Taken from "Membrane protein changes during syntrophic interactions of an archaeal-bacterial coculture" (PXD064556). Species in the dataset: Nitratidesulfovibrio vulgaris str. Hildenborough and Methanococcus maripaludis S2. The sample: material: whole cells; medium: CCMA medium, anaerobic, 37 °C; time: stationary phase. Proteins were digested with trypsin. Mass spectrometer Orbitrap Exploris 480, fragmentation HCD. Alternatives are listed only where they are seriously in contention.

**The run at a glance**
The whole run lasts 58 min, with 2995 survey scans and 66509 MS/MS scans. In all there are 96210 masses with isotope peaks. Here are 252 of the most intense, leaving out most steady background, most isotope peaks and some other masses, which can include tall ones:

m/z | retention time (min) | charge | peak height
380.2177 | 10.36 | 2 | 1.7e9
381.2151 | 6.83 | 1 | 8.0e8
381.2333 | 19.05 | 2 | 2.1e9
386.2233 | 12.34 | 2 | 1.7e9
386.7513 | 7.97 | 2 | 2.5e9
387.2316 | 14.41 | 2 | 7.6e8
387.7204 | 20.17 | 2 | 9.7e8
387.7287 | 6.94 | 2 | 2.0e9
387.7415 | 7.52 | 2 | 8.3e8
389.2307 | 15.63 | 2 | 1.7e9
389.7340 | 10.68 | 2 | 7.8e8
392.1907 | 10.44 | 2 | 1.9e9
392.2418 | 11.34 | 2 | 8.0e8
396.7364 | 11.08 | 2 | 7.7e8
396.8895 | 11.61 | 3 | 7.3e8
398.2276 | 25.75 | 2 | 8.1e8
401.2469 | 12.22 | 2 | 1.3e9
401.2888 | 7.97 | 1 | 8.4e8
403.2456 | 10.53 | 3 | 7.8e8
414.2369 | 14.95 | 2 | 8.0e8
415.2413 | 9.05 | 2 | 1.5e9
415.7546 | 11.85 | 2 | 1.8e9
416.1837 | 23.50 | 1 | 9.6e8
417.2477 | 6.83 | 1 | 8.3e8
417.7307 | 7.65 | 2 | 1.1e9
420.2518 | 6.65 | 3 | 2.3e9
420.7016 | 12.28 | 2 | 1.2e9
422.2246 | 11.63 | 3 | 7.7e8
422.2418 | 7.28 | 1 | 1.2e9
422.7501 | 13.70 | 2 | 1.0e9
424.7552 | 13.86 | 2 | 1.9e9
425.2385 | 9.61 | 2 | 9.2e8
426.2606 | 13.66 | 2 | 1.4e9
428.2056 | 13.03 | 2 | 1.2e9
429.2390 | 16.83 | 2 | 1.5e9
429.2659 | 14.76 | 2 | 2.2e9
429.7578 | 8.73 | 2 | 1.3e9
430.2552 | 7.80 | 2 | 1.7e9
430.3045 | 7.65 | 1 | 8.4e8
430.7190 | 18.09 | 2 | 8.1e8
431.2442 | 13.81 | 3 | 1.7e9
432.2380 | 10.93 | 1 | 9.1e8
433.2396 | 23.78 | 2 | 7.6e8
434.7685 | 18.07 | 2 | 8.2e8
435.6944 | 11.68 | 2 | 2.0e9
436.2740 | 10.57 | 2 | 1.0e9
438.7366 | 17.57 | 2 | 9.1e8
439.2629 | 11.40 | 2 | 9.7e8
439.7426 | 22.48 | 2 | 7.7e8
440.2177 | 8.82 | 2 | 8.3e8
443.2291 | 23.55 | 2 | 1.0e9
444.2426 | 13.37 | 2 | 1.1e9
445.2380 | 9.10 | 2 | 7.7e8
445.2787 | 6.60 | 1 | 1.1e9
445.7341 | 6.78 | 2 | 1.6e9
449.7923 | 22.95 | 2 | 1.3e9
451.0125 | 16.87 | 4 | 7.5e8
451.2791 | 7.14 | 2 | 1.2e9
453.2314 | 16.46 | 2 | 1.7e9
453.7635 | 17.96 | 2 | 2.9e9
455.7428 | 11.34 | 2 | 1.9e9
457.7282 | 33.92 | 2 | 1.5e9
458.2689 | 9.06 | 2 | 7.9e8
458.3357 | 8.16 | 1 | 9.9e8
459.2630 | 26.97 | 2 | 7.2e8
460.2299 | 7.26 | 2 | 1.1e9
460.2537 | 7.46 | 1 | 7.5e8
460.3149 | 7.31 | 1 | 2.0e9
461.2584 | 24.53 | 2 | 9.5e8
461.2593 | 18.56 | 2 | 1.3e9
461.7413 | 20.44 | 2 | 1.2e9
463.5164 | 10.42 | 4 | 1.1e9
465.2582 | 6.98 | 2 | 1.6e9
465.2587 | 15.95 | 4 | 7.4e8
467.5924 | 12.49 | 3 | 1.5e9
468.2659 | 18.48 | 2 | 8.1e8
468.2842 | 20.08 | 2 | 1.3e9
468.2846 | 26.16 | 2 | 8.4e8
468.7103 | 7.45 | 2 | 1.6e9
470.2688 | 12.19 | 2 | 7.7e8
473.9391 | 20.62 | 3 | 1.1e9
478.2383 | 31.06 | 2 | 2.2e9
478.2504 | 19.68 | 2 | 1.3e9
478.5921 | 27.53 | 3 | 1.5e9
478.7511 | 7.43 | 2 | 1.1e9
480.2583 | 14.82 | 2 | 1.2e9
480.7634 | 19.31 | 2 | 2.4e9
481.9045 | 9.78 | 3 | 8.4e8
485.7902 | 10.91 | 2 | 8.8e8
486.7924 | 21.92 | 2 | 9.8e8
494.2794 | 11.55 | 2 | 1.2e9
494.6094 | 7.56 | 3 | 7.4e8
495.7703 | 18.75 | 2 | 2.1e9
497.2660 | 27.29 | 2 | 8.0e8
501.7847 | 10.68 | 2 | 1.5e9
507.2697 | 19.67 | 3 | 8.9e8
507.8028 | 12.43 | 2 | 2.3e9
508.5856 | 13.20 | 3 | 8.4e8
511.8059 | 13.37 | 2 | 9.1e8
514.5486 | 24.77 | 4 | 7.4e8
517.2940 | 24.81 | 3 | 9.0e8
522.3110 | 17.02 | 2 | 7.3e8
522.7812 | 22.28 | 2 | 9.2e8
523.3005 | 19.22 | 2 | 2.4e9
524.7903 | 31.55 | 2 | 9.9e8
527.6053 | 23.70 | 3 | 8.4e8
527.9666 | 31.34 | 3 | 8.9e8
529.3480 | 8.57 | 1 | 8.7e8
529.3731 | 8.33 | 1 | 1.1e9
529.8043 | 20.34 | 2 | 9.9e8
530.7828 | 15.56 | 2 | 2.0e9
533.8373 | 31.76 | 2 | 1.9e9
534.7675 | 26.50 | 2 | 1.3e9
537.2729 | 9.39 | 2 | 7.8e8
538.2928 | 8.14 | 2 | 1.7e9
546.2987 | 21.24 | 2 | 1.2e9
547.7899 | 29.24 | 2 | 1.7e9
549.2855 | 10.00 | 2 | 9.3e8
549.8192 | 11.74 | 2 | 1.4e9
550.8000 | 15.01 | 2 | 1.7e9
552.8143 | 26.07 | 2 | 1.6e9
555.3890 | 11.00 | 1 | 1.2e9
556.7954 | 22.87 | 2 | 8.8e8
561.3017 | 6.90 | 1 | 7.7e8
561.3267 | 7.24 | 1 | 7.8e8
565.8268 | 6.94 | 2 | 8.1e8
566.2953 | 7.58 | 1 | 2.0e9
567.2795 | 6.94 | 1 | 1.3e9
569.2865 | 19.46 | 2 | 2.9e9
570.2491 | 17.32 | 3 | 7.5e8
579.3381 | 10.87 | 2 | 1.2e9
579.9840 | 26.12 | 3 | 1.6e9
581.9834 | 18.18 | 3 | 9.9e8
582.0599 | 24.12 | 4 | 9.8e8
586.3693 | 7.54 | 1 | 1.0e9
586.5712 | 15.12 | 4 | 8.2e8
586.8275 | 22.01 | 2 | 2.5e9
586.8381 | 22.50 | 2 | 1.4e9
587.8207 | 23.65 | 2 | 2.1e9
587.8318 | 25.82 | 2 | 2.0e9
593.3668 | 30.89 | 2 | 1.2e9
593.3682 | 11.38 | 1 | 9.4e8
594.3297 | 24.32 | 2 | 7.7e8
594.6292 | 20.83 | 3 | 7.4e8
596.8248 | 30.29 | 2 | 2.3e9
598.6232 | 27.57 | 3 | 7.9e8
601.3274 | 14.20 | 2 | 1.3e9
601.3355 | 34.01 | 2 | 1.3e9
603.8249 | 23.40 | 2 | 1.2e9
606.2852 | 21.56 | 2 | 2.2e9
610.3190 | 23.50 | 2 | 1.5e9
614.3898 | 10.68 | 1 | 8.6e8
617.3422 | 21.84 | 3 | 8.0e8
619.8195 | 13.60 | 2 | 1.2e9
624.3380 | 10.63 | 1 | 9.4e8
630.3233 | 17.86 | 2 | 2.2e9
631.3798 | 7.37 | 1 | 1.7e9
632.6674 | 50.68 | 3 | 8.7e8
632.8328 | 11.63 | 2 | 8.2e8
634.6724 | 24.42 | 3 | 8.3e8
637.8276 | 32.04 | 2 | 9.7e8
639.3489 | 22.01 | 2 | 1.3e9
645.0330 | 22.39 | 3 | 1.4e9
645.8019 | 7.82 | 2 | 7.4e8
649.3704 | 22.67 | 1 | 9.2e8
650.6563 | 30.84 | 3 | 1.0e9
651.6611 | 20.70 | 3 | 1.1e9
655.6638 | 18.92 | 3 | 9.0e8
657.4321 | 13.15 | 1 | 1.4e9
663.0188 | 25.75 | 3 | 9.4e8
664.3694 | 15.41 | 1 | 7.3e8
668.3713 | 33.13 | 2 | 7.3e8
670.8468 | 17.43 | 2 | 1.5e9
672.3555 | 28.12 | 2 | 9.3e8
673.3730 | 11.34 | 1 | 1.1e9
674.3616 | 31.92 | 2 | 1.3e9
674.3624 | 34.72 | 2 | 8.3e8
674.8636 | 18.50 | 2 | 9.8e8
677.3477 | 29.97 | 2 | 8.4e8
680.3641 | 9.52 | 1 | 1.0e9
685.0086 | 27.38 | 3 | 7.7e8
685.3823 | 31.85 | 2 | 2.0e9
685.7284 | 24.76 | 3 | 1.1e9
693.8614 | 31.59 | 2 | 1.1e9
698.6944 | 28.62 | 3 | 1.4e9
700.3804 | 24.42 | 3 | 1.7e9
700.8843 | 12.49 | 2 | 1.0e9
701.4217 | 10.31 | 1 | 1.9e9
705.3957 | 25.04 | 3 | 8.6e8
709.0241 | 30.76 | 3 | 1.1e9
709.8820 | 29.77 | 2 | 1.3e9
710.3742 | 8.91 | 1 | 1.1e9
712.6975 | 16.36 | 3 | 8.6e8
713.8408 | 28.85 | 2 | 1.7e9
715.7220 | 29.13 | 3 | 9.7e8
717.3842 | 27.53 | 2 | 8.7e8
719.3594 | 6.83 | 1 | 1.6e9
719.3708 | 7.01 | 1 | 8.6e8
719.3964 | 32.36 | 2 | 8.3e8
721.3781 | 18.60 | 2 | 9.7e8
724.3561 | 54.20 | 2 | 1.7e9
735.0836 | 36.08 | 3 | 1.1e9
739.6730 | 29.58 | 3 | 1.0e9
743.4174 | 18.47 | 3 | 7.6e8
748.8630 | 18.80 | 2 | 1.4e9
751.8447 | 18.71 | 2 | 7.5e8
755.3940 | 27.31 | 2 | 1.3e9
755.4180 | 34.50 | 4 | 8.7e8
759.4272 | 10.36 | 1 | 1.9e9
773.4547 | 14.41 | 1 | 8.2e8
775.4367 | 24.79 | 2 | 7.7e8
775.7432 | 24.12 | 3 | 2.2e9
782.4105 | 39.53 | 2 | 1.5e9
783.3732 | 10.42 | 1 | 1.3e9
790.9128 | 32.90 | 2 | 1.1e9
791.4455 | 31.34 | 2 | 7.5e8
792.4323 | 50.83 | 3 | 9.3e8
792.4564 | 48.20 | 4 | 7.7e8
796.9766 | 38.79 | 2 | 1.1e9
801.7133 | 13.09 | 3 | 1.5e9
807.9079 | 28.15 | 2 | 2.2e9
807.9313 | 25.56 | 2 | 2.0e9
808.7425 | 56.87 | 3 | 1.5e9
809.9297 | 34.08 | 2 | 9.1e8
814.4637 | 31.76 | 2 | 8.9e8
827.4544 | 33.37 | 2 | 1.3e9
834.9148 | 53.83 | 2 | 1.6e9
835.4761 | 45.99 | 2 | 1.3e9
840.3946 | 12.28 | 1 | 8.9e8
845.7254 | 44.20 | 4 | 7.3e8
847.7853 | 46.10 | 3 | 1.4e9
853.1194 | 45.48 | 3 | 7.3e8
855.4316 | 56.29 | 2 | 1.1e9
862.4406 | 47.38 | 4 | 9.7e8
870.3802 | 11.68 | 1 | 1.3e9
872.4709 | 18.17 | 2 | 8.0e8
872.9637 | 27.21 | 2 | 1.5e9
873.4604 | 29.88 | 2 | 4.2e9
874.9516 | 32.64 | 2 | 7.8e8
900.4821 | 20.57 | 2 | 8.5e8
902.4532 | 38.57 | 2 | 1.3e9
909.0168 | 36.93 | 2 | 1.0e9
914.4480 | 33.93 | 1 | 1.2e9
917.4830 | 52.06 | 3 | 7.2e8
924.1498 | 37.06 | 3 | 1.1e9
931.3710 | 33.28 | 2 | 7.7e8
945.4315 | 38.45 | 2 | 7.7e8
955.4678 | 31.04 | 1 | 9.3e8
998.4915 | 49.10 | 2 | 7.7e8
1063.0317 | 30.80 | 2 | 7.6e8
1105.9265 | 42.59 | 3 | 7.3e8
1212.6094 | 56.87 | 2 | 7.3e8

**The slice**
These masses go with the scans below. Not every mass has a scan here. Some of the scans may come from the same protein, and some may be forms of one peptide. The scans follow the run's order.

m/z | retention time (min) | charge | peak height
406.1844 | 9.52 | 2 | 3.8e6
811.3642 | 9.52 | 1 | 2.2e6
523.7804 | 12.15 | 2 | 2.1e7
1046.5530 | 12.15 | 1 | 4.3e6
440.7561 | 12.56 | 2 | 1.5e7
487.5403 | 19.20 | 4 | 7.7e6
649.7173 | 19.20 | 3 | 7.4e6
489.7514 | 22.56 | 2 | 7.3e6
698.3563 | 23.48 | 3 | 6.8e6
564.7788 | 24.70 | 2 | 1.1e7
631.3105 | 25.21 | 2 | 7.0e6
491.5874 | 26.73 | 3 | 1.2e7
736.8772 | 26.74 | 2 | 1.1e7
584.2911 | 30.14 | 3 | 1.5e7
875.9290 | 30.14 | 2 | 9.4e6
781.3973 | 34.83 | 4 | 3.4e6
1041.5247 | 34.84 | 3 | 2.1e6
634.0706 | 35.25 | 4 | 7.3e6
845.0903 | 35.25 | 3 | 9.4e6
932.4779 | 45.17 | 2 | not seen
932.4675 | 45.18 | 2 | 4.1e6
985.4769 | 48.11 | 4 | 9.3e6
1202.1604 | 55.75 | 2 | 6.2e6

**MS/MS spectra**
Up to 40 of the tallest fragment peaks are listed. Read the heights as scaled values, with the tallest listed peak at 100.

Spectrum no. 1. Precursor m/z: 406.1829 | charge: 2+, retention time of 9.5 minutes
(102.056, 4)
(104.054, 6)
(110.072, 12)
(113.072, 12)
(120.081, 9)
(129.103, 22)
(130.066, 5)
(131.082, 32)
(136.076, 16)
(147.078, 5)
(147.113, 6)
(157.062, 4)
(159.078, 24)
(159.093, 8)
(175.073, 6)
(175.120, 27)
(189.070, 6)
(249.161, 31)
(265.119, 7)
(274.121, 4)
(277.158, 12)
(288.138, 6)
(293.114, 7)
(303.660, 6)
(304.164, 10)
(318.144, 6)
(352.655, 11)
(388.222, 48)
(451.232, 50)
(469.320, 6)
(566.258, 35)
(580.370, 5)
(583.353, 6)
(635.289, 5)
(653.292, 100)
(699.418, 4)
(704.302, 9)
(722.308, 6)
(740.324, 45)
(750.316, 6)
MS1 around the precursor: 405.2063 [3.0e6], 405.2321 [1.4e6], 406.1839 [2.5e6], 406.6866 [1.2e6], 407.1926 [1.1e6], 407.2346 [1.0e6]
What each peak is: {"102.056": "immonium E", "120.081": "immonium F", "131.082": "a2", "147.078": "internal SS-CO", "157.062": "internal SS-H2O", "159.078": "b2", "175.073": "internal SS", "175.120": "y1", "304.164": "y2", "318.144": "y5-H2O++", "451.232": "y3", "566.258": "y4", "653.292": "y5", "722.308": "y6-H2O", "740.324": "y6"}
Rank 1: ASSDFER 0.90

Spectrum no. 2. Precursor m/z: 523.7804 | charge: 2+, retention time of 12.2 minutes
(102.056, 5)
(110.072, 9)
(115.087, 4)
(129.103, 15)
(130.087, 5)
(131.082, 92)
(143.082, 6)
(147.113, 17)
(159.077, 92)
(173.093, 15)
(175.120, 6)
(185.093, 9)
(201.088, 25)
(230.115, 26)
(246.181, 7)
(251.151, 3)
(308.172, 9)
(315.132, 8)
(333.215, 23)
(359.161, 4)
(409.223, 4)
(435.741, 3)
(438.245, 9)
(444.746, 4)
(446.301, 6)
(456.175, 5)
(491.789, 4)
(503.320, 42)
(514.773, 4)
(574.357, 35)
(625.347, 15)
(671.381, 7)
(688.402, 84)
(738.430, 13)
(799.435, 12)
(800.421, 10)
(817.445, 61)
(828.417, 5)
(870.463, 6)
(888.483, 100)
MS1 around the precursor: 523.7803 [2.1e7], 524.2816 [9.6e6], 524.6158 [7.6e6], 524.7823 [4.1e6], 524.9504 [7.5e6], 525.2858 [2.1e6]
What each peak is: {"102.056": "immonium E", "115.087": "internal AA-CO", "129.103": "y1-H2O", "130.087": "y1-NH3", "131.082": "a2", "143.082": "internal AA", "147.113": "y1", "159.077": "b2", "173.093": "internal AE-CO", "201.088": "internal AE", "230.115": "b3", "246.181": "y2", "315.132": "internal AEN", "333.215": "y3", "359.161": "b4", "409.223": "y8++", "435.741": "y9-H2O++", "444.746": "y9++", "446.301": "y4", "456.175": "b5-NH3", "503.320": "y5", "514.773": "parent-H2O++", "574.357": "y6", "671.381": "y7-NH3", "688.402": "y7", "799.435": "y8-H2O", "800.421": "y8-NH3", "817.445": "y8", "870.463": "y9-H2O", "888.483": "y9"}
Rank 1: SAAENAGLSVK 0.99

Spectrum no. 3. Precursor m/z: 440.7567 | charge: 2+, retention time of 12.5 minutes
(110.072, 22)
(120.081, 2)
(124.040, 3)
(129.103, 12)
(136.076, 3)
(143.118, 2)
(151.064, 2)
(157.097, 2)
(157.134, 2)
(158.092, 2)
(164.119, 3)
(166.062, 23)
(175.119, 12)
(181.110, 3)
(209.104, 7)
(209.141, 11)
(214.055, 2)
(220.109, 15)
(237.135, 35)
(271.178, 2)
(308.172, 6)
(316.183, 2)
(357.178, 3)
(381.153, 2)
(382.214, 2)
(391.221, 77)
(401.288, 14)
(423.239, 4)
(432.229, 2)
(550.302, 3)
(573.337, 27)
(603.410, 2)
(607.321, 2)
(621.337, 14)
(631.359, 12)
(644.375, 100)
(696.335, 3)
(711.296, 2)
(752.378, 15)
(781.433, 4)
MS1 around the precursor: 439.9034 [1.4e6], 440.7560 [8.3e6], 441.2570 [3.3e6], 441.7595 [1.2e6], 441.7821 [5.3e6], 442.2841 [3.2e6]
What each peak is: {"110.072": "immonium H", "158.092": "y1-NH3", "175.119": "y1", "181.110": "internal HA-CO", "209.104": "internal HA", "209.141": "a2", "237.135": "b2", "271.178": "y2-NH3", "308.172": "b3", "357.178": "internal AGDL", "381.153": "internal HAGD", "382.214": "y7-H2O++", "391.221": "y7++", "401.288": "y3", "573.337": "y5", "644.375": "y6", "781.433": "y7"}
Rank 1: VHAGDLIR 0.99

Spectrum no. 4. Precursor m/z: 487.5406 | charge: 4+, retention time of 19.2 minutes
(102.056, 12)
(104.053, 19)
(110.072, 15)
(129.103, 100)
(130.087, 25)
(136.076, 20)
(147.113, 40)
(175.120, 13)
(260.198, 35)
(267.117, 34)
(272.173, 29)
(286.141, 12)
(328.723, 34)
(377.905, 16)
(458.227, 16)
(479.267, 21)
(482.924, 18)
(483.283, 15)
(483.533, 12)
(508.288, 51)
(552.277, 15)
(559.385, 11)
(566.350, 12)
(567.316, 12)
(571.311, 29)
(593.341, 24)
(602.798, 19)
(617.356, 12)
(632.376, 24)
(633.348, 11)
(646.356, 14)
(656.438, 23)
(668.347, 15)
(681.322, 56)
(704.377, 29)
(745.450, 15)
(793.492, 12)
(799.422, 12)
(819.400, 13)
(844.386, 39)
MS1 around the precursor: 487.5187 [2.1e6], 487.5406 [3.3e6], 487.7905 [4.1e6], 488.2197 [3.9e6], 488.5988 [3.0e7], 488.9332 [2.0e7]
What each peak is: {"102.056": "immonium E", "110.072": "immonium H", "129.103": "y1-H2O", "130.087": "y1-NH3", "147.113": "y1", "328.723": "y6++", "458.227": "b4", "483.283": "parent-NH3++++", "483.533": "parent-NH3++++ isotope", "559.385": "y5", "566.350": "y10-NH3++", "571.311": "b5", "632.376": "y11++", "646.356": "b11++", "656.438": "y6", "793.492": "y7", "799.422": "b7"}
Rank 1: KAEELLDQKVHPTIVVK 0.75

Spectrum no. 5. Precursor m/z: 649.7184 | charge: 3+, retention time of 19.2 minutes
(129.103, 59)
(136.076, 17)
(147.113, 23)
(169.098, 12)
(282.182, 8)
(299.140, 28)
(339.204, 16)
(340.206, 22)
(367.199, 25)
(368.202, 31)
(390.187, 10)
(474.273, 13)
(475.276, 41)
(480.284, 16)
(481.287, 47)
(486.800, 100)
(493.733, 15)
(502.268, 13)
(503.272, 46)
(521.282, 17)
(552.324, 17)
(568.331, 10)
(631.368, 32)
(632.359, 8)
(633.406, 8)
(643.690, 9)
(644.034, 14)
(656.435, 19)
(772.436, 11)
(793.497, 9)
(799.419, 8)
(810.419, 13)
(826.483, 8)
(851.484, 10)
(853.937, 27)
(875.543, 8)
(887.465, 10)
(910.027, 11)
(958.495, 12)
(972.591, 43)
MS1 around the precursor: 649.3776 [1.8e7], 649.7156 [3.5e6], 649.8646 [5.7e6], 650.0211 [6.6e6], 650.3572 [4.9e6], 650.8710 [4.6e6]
What each peak is: {"129.103": "y1-H2O", "147.113": "y1", "644.034": "parent-NH3+++", "656.435": "y6", "793.497": "y7", "799.419": "b7", "851.484": "b15++", "875.543": "y8-NH3", "910.027": "y16++"}
Rank 1: KAEELLDQKVHPTIVVK 0.40

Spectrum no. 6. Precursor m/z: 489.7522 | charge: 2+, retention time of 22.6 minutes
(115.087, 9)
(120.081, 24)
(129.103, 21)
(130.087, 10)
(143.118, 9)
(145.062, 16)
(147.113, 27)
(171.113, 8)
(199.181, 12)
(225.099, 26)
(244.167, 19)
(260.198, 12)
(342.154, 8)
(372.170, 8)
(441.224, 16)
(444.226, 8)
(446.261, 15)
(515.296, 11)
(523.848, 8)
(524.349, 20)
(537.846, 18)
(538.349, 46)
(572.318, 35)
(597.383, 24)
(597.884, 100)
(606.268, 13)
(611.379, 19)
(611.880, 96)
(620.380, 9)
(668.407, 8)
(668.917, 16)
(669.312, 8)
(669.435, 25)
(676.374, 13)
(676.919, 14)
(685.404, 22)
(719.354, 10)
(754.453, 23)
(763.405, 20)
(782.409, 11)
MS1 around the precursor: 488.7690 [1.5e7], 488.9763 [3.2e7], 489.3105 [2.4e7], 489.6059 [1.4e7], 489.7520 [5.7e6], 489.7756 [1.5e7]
What each peak is: {"129.103": "y1-H2O", "130.087": "y1-NH3", "145.062": "b2", "147.113": "y1", "260.198": "y2", "676.374": "y6", "763.405": "y7"}
Rank 1: SGASGMLDLK 0.90

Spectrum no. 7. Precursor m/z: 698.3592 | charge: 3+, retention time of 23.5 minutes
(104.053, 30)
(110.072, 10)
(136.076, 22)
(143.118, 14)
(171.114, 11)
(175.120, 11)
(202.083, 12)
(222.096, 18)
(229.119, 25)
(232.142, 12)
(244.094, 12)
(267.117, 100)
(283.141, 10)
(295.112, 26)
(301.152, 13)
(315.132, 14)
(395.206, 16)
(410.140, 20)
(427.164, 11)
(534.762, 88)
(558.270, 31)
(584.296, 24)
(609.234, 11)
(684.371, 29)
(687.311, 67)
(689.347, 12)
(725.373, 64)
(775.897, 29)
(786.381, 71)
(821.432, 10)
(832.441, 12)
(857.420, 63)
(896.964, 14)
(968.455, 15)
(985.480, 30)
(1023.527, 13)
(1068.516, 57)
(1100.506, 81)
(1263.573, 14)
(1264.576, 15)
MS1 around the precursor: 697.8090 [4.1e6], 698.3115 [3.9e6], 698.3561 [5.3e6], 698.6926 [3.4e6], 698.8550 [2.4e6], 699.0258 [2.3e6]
What each peak is: {"110.072": "immonium H", "175.120": "y1", "202.083": "b2", "283.141": "b3-H2O", "301.152": "b3", "684.371": "y6", "725.373": "y13++", "775.897": "y14++", "821.432": "y7", "832.441": "y15++", "896.964": "y16++", "1023.527": "y9"}
Rank 1: NSVELTPESITTHPEPVSR 0.99
Further peaks fit a co-eluting peptide: MYDQAVEYYGR [z=2] - y2 232.142, b2 295.112, y3 395.206, b3 410.140, y4 558.270, b5 609.234, y5 687.311, y6 786.381, y7 857.420, y8 985.480, y9 1100.506, y10 1263.573

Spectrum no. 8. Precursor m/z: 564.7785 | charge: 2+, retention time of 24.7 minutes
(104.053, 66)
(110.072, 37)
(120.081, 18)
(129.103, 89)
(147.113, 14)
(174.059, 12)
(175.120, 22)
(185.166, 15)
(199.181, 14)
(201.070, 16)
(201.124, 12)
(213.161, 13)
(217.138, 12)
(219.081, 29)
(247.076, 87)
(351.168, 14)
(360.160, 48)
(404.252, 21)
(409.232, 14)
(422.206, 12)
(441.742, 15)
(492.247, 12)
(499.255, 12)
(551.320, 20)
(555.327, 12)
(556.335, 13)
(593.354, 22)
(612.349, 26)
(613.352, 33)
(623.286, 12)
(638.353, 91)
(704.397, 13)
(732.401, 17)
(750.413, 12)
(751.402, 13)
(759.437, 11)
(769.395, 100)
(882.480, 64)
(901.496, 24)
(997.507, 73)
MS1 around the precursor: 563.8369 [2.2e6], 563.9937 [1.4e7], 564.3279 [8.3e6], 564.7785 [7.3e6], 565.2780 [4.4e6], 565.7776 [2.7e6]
What each peak is: {"104.053": "immonium M", "120.081": "immonium F", "129.103": "y1-H2O", "147.113": "y1", "219.081": "a2", "247.076": "b2", "360.160": "b3", "404.252": "y3", "441.742": "y7++", "492.247": "internal SFKE", "499.255": "y8++", "551.320": "y4", "638.353": "y5", "769.395": "y6", "882.480": "y7", "997.507": "y8"}
Rank 1: MDLMSFKEK 0.99

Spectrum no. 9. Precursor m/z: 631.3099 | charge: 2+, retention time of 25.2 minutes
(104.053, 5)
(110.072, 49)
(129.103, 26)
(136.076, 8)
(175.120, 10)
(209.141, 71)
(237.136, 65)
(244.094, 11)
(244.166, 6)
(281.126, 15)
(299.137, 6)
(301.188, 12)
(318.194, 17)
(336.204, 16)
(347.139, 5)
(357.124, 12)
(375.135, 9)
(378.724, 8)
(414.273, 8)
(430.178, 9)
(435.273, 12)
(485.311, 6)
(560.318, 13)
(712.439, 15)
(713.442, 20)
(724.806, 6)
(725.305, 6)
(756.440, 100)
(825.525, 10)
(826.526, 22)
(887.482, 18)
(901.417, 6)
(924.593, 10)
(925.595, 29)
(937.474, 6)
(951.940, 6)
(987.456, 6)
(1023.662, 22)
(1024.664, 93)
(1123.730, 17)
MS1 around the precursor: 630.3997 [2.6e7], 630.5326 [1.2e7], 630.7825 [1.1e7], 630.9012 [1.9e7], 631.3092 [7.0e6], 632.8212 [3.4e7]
What each peak is: {"104.053": "immonium M", "175.120": "y1", "244.094": "b3", "347.139": "a4", "357.124": "b4-H2O", "375.135": "b4", "378.724": "y7++", "560.318": "y5", "756.440": "y7", "887.482": "y8"}
Rank 1: EGGMMPVSLGQR 0.90
Further peaks fit a co-eluting peptide: HVVVIGAVALGPK [z=2] - b2 237.136, y2 244.166, y3 301.188, b3 336.204, y4 414.273, b4 435.273, y5 485.311, y8 712.439, y9 825.525, y10 924.593, y11 1023.662

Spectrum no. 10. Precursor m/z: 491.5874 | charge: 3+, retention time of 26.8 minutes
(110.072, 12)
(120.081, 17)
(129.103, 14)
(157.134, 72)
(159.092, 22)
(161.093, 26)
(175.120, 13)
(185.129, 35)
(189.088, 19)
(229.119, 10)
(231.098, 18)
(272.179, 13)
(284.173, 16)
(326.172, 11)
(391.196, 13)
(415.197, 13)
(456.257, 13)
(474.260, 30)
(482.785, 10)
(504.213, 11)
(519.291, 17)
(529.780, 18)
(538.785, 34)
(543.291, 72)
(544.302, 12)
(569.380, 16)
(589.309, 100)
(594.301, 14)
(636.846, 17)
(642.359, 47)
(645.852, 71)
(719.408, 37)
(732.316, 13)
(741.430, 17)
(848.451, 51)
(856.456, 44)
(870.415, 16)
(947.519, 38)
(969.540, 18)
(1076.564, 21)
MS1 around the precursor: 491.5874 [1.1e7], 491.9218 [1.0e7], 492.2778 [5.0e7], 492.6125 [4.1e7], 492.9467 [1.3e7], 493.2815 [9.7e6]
What each peak is: {"110.072": "immonium H", "129.103": "y1-H2O", "159.092": "immonium W", "161.093": "a2", "189.088": "b2", "284.173": "y2", "415.197": "internal WID", "456.257": "y4", "504.213": "b4", "543.291": "y5", "642.359": "y6", "732.316": "b6", "741.430": "y7", "856.456": "y8", "969.540": "y9"}
Rank 1: TSEWIDVVSTAHK 0.99
Further peaks fit a co-eluting peptide: ALLTEVESLKSER [z=3] - y1 175.120, b2 185.129, y3 391.196, y4 519.291, y6 719.408, y7 848.451, y8 947.519, y9 1076.564

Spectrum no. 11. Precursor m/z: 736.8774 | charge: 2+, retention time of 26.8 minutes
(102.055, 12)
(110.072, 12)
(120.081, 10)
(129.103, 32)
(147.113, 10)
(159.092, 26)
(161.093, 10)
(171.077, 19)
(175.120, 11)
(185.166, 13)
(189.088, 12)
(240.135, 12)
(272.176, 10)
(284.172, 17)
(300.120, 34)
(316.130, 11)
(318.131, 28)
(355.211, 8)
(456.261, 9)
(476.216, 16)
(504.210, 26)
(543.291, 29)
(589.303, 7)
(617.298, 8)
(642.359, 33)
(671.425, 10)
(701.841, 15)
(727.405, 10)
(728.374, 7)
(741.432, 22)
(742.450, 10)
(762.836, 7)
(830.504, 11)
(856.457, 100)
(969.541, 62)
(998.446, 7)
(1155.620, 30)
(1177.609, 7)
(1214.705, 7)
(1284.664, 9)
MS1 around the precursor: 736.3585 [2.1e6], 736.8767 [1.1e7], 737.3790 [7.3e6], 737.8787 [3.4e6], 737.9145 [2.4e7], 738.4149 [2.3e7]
The same neutral mass as scan 10, in a different charge state and at about the same time. Shared peaks include that scan's b4, y2, y4, y5, y6, y7, y8 and y9.
What each peak is: {"102.055": "immonium E", "110.072": "immonium H", "129.103": "y1-H2O", "147.113": "y1", "159.092": "immonium W", "161.093": "a2", "171.077": "b2-H2O", "189.088": "b2", "284.172": "y2", "300.120": "b3-H2O", "316.130": "internal EW", "318.131": "b3", "355.211": "y3", "456.261": "y4", "476.216": "a4", "504.210": "b4", "543.291": "y5", "589.303": "a5", "617.298": "b5", "642.359": "y6", "741.432": "y7", "856.457": "y8", "969.541": "y9", "1155.620": "y10", "1284.664": "y11"}
Rank 1: TSEWIDVVSTAHK 0.99

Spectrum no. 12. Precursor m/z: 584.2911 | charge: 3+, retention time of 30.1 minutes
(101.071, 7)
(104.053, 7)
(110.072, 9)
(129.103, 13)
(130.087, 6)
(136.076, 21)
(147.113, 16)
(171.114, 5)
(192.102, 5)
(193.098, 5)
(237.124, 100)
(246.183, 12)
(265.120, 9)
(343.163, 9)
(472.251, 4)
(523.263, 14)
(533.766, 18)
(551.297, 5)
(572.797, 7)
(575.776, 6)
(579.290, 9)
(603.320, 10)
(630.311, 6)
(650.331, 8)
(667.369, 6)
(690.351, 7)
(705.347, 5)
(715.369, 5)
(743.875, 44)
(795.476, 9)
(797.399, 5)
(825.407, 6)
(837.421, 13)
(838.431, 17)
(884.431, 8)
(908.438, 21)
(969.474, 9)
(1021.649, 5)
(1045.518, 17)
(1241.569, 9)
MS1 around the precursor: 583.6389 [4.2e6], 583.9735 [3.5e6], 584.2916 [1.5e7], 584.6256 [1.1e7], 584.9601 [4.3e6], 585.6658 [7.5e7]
What each peak is: {"104.053": "immonium M", "110.072": "immonium H", "129.103": "y1-H2O", "130.087": "y1-NH3", "136.076": "immonium Y", "147.113": "y1", "171.114": "internal GI", "237.124": "a2", "246.183": "y2", "265.120": "b2", "343.163": "internal GGID", "523.263": "y9++", "572.797": "y10++", "603.320": "y5", "630.311": "y11++", "690.351": "y6", "715.369": "y13++", "743.875": "y14++", "825.407": "y15++", "837.421": "y7", "1045.518": "y9"}
Rank 1: TYGGIDVHAFSPMEVK 0.99

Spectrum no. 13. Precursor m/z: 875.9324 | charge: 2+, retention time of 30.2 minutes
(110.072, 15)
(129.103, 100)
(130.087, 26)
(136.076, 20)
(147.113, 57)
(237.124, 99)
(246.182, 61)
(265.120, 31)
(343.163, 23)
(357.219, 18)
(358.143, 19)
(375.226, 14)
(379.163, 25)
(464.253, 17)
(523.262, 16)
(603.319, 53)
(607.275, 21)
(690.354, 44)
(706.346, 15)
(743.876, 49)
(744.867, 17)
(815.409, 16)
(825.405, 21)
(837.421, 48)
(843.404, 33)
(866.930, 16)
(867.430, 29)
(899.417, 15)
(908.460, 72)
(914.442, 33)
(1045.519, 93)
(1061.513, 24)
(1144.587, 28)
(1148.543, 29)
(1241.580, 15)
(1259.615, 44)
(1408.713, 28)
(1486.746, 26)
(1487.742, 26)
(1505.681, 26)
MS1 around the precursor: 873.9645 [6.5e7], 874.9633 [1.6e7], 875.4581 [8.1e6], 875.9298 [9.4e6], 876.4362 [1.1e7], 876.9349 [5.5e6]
The same neutral mass as scan 12, in a different charge state and at about the same time. Recurring here: that scan's y2, y5, y6, y7, y9, y9++, y14++ and y15++.
What each peak is: {"110.072": "immonium H", "129.103": "y1-H2O", "130.087": "y1-NH3", "136.076": "immonium Y", "147.113": "y1", "237.124": "a2", "246.182": "y2", "265.120": "b2", "343.163": "internal GGID", "357.219": "y3-H2O", "358.143": "internal PME", "375.226": "y3", "379.163": "b4", "523.262": "y9++", "603.319": "y5", "607.275": "b6", "690.354": "y6", "706.346": "b7", "743.876": "y14++", "815.409": "a8", "825.405": "y15++", "837.421": "y7", "843.404": "b8", "866.930": "parent-H2O++", "867.430": "parent-H2O++ isotope", "908.460": "y8", "914.442": "b9", "1045.519": "y9", "1061.513": "b10", "1144.587": "y10", "1148.543": "b11", "1259.615": "y11", "1486.746": "y14", "1487.742": "y14 isotope", "1505.681": "b14"}
Rank 1: TYGGIDVHAFSPMEVK 0.99

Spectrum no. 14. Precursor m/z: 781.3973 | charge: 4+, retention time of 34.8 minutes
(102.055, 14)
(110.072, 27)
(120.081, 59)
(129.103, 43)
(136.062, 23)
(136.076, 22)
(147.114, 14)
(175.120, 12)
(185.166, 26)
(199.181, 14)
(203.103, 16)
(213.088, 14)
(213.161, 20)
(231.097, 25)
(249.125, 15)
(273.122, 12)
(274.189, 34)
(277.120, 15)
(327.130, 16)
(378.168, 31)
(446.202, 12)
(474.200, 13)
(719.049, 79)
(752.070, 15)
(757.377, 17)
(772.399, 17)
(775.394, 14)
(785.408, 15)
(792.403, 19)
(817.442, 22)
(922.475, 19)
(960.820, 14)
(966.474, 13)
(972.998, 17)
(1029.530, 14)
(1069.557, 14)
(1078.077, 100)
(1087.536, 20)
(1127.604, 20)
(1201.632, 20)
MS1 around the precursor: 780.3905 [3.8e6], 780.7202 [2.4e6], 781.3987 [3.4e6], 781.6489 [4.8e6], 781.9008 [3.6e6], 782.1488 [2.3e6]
What each peak is: {"102.055": "a1", "110.072": "immonium H", "120.081": "immonium F", "129.103": "y1-H2O", "147.114": "y1", "203.103": "a2", "213.088": "b2-H2O", "231.097": "b2", "249.125": "internal FT", "277.120": "internal EF", "327.130": "b4-H2O", "378.168": "internal FTE", "474.200": "b5-H2O", "719.049": "y18+++", "752.070": "y19+++", "785.408": "y6", "792.403": "y13++", "922.475": "y7", "972.998": "y16++", "1029.530": "y17++", "1069.557": "y18-NH3++", "1078.077": "y18++", "1127.604": "y19++"}
Rank 1: ETGGFTEFVPLTFLHENAPLHHMDRVK 0.90

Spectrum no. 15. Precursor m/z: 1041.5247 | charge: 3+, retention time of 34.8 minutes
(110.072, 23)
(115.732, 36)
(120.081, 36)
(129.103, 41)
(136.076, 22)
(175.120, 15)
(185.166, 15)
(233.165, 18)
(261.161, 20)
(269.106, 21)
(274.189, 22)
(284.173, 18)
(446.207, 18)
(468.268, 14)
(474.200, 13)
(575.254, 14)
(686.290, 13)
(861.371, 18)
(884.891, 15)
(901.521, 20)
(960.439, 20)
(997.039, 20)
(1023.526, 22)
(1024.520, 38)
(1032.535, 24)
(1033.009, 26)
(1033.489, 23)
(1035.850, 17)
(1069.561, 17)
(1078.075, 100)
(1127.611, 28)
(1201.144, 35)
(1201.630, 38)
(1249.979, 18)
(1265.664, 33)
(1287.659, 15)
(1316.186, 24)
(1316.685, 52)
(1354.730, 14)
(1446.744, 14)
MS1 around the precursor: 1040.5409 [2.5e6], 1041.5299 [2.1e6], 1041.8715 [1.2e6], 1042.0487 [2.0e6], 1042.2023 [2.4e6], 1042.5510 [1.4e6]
What each peak is: {"110.072": "immonium H", "120.081": "immonium F", "129.103": "y1-H2O", "474.200": "b5-H2O", "575.254": "b6-H2O", "1035.850": "parent-NH3+++", "1069.561": "y18-NH3++", "1078.075": "y18++", "1127.611": "y19++", "1201.144": "y20++", "1265.664": "y21++", "1316.186": "y22++", "1316.685": "y22++ isotope", "1446.744": "y12"}
Rank 1: ETGGFTEFVPLTFLHENAPLHHMDRVK 0.60

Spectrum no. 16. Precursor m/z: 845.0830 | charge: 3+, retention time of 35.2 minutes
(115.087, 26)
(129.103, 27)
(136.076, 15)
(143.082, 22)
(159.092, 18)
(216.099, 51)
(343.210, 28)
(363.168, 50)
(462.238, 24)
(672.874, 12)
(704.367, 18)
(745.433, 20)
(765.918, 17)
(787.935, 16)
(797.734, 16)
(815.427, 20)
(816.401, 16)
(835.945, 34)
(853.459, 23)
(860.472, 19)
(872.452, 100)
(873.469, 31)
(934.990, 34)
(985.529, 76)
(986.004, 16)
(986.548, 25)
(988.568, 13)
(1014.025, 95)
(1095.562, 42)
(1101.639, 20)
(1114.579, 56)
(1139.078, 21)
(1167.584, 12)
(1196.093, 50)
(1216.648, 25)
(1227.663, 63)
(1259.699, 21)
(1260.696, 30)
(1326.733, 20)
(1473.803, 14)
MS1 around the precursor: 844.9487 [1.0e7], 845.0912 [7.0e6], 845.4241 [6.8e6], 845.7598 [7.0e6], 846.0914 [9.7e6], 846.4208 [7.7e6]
What each peak is: {"115.087": "a2", "136.076": "immonium Y", "143.082": "b2", "787.935": "y14++", "797.734": "y22+++", "853.459": "y15++", "860.472": "y8", "934.990": "y16++", "988.568": "y9", "1014.025": "y18++", "1095.562": "y19++", "1101.639": "y10", "1139.078": "y20++", "1167.584": "y21++", "1196.093": "y22++"}
Rank 1: AAGGSYGTYMSEEKLKDMVLAVGR 0.90
Further peaks fit a co-eluting peptide: SQFVLEIGTEELPAR [z=2] - b2 216.099, y3 343.210, b3 363.168, b4 462.238, b6 704.367, y7 815.427, y8 872.452, y10 1114.579, y11 1227.663, y12 1326.733, y13 1473.803

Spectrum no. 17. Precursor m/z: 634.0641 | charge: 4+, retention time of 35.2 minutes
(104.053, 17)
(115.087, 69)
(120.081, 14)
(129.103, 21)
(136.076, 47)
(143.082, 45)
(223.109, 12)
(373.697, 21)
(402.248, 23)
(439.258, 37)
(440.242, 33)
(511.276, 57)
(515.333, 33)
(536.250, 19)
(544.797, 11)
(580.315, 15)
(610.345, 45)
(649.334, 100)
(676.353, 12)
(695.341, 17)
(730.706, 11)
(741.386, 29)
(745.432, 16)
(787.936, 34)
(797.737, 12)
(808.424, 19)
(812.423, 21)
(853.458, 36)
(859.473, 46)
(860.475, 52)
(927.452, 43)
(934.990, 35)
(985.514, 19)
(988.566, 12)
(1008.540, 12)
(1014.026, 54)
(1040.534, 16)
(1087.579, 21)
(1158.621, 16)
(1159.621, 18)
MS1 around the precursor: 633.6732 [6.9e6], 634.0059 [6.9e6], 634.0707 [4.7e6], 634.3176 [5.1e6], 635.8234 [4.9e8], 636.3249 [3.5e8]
The same neutral mass as scan 16, in a different charge state and at about the same time. Recurring here: that scan's b2, y8, y9, y14++, y15++, y16++, y18++ and y22+++.
What each peak is: {"104.053": "immonium M", "115.087": "a2", "136.076": "immonium Y", "143.082": "b2", "402.248": "y4", "515.333": "y5", "676.353": "y18+++", "730.706": "y19+++", "787.936": "y14++", "797.737": "y22+++", "853.458": "y15++", "860.475": "y8", "934.990": "y16++", "985.514": "y17++", "988.566": "y9", "1014.026": "y18++"}
Rank 1: AAGGSYGTYMSEEKLKDMVLAVGR 0.90
Further peaks fit a co-eluting peptide: RSEYIPLLDAMVAHAGR [z=3] - y4 440.242, y5 511.276, b4 536.250, y6 610.345, b5 649.334, y7 741.386, y8 812.423, b7 859.473, y9 927.452, y10 1040.534, b9 1087.579, b10 1158.621

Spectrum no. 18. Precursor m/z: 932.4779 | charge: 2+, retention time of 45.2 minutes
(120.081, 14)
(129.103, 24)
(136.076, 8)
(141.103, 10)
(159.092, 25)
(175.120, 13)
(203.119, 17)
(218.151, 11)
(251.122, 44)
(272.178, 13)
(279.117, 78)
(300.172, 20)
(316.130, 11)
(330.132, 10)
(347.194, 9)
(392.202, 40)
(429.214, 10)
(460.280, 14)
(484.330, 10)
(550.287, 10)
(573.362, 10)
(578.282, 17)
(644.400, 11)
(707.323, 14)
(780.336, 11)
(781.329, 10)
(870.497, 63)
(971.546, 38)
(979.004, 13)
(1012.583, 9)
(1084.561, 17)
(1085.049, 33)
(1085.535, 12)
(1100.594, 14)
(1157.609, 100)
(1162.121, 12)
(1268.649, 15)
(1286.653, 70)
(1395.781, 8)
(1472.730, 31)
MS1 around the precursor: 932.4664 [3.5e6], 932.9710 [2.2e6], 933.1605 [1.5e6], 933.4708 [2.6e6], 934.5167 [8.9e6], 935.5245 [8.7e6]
What each peak is: {"120.081": "immonium F", "129.103": "y1-H2O", "159.092": "immonium W", "218.151": "y2", "251.122": "a2", "272.178": "internal LW-CO", "279.117": "b2", "300.172": "internal LW", "316.130": "internal WE", "347.194": "y3", "392.202": "b3", "429.214": "internal LWE", "460.280": "y4", "550.287": "a4", "573.362": "y5", "578.282": "b4", "644.400": "y6", "707.323": "b5", "870.497": "y8", "971.546": "y9", "1100.594": "y10", "1157.609": "y11", "1268.649": "y12-H2O", "1286.653": "y12", "1472.730": "y13"}
Rank 1: FMLWEGETPEALLEAK 0.90

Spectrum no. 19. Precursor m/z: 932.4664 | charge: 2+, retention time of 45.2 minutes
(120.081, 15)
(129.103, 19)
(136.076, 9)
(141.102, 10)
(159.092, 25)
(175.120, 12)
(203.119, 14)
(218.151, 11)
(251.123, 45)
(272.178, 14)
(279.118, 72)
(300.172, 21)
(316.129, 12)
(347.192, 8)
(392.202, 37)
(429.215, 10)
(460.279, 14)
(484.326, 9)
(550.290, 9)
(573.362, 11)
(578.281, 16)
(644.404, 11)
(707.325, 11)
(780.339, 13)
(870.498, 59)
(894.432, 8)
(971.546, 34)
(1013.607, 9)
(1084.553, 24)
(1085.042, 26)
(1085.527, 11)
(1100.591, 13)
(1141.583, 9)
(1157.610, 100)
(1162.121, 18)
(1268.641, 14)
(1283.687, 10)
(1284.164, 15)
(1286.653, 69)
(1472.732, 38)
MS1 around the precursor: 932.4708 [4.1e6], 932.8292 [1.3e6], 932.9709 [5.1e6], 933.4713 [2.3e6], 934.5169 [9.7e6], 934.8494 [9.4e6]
The same precursor as scan 18 and at about the same time. Shared peaks include that scan's y5, y6, y8, y9, y10, y11, y12 and y13.
What each peak is: {"120.081": "immonium F", "129.103": "y1-H2O", "159.092": "immonium W", "218.151": "y2", "251.123": "a2", "272.178": "internal LW-CO", "279.118": "b2", "300.172": "internal LW", "316.129": "internal WE", "347.192": "y3", "392.202": "b3", "429.215": "internal LWE", "460.279": "y4", "550.290": "a4", "573.362": "y5", "578.281": "b4", "644.404": "y6", "707.325": "b5", "870.498": "y8", "971.546": "y9", "1100.591": "y10", "1157.610": "y11", "1268.641": "y12-H2O", "1286.653": "y12", "1472.732": "y13"}
Rank 1: FMLWEGETPEALLEAK 0.99

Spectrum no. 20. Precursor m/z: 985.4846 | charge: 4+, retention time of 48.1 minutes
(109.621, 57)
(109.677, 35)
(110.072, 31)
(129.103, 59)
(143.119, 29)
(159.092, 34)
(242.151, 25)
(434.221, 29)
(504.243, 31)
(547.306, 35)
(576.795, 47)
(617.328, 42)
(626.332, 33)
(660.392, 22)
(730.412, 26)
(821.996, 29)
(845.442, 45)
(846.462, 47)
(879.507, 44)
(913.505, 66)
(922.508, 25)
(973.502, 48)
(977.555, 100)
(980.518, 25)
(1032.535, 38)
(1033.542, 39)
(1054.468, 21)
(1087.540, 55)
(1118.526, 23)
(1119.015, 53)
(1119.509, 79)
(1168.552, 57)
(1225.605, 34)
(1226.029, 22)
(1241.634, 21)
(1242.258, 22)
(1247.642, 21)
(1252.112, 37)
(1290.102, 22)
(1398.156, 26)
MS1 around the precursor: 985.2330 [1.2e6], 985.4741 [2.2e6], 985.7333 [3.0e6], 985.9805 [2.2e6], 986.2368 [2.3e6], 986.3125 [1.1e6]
What each peak is: -
Rank 1: unknown

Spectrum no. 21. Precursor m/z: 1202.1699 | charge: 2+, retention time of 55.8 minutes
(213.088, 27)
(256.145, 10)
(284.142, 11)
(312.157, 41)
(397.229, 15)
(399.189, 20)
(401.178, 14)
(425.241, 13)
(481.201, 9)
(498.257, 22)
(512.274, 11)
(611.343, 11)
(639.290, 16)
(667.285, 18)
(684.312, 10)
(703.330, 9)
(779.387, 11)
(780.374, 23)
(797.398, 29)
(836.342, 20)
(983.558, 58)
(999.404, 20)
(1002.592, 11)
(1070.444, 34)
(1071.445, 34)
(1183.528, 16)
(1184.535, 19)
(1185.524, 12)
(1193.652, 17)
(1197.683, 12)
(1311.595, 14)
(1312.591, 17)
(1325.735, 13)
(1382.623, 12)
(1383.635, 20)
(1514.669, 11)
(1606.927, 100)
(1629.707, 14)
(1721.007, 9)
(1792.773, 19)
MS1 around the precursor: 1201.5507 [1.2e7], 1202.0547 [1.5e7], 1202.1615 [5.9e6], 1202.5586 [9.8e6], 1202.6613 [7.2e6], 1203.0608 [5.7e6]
What each peak is: {"401.178": "b4", "481.201": "b5-NH3", "667.285": "b6-NH3", "684.312": "b6", "779.387": "b7-H2O", "780.374": "b7-NH3", "797.398": "b7", "983.558": "y9", "1193.652": "parent-NH3++", "1197.683": "y11", "1325.735": "y12", "1606.927": "y15"}
Rank 1: QSANPWLPALQTLPGGIEELLR 0.90

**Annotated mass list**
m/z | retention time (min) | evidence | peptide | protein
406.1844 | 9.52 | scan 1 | ASSDFER | Ribosomal RNA small subunit methyltransferase E (Q72BF1)
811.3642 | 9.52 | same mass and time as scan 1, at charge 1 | ASSDFER | Ribosomal RNA small subunit methyltransferase E (Q72BF1)
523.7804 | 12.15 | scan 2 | SAAENAGLSVK | cofH1
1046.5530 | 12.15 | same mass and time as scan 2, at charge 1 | SAAENAGLSVK | cofH1
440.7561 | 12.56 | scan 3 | VHAGDLIR | Ribosomal RNA small subunit methyltransferase E (Q72BF1)
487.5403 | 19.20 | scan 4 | KAEELLDQKVHPTIVVK (uncertain) | -
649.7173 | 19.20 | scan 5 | KAEELLDQKVHPTIVVK (only a guess) | -
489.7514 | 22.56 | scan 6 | SGASGMLDLK | cofH1 (or a close relative)
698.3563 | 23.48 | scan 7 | NSVELTPESITTHPEPVSR | Ribosomal RNA small subunit methyltransferase E (Q72BF1)
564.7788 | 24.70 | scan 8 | MDLMSFKEK | cofH1
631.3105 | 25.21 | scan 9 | EGGMMPVSLGQR | Ribosomal RNA small subunit methyltransferase E (Q72BF1)
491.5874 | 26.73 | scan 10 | TSEWIDVVSTAHK | cofH1
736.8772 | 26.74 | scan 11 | TSEWIDVVSTAHK | cofH1
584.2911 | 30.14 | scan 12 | TYGGIDVHAFSPMEVK | cofH1
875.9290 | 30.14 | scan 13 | TYGGIDVHAFSPMEVK | cofH1
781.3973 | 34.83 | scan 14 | ETGGFTEFVPLTFLHENAPLHHMDRVK | cofH1
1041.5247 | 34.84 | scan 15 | ETGGFTEFVPLTFLHENAPLHHMDRVK (uncertain) | cofH1, if the peptide is right
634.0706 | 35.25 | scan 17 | AAGGSYGTYMSEEKLKDMVLAVGR | cofH1
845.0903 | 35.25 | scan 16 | AAGGSYGTYMSEEKLKDMVLAVGR | cofH1
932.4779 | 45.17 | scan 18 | FMLWEGETPEALLEAK | Ribosomal RNA small subunit methyltransferase E (Q72BF1)
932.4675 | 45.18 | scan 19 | FMLWEGETPEALLEAK | Ribosomal RNA small subunit methyltransferase E (Q72BF1)
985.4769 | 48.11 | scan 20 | no label | -
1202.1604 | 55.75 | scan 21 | QSANPWLPALQTLPGGIEELLR | Ribosomal RNA small subunit methyltransferase E (Q72BF1)

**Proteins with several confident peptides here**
- Scans 1, 3, 7, 9, 18, 19 and 21: 6 peptides of Ribosomal RNA small subunit methyltransferase E (DVU_1685, Q72BF1, Nitratidesulfovibrio vulgaris). These scans cover residues 31-38, 57-75, 133-161, 163-178 and 206-217 of its 249 residues.
- Scans 2, 6, 8, 10, 11, 12, 13, 14, 16 and 17: 7 peptides of 5-amino-6-(D-ribitylamino)uracil--L-tyrosine 4-hydroxyphenyl transferase 1 (cofH1, Q6M161, Methanococcus maripaludis). These scans cover residues 1-9, 128-154, 191-203, 236-272 and 323-346 of its 359 residues. 1 of the peptides could also come from a close relative. Scan 15 may belong here too.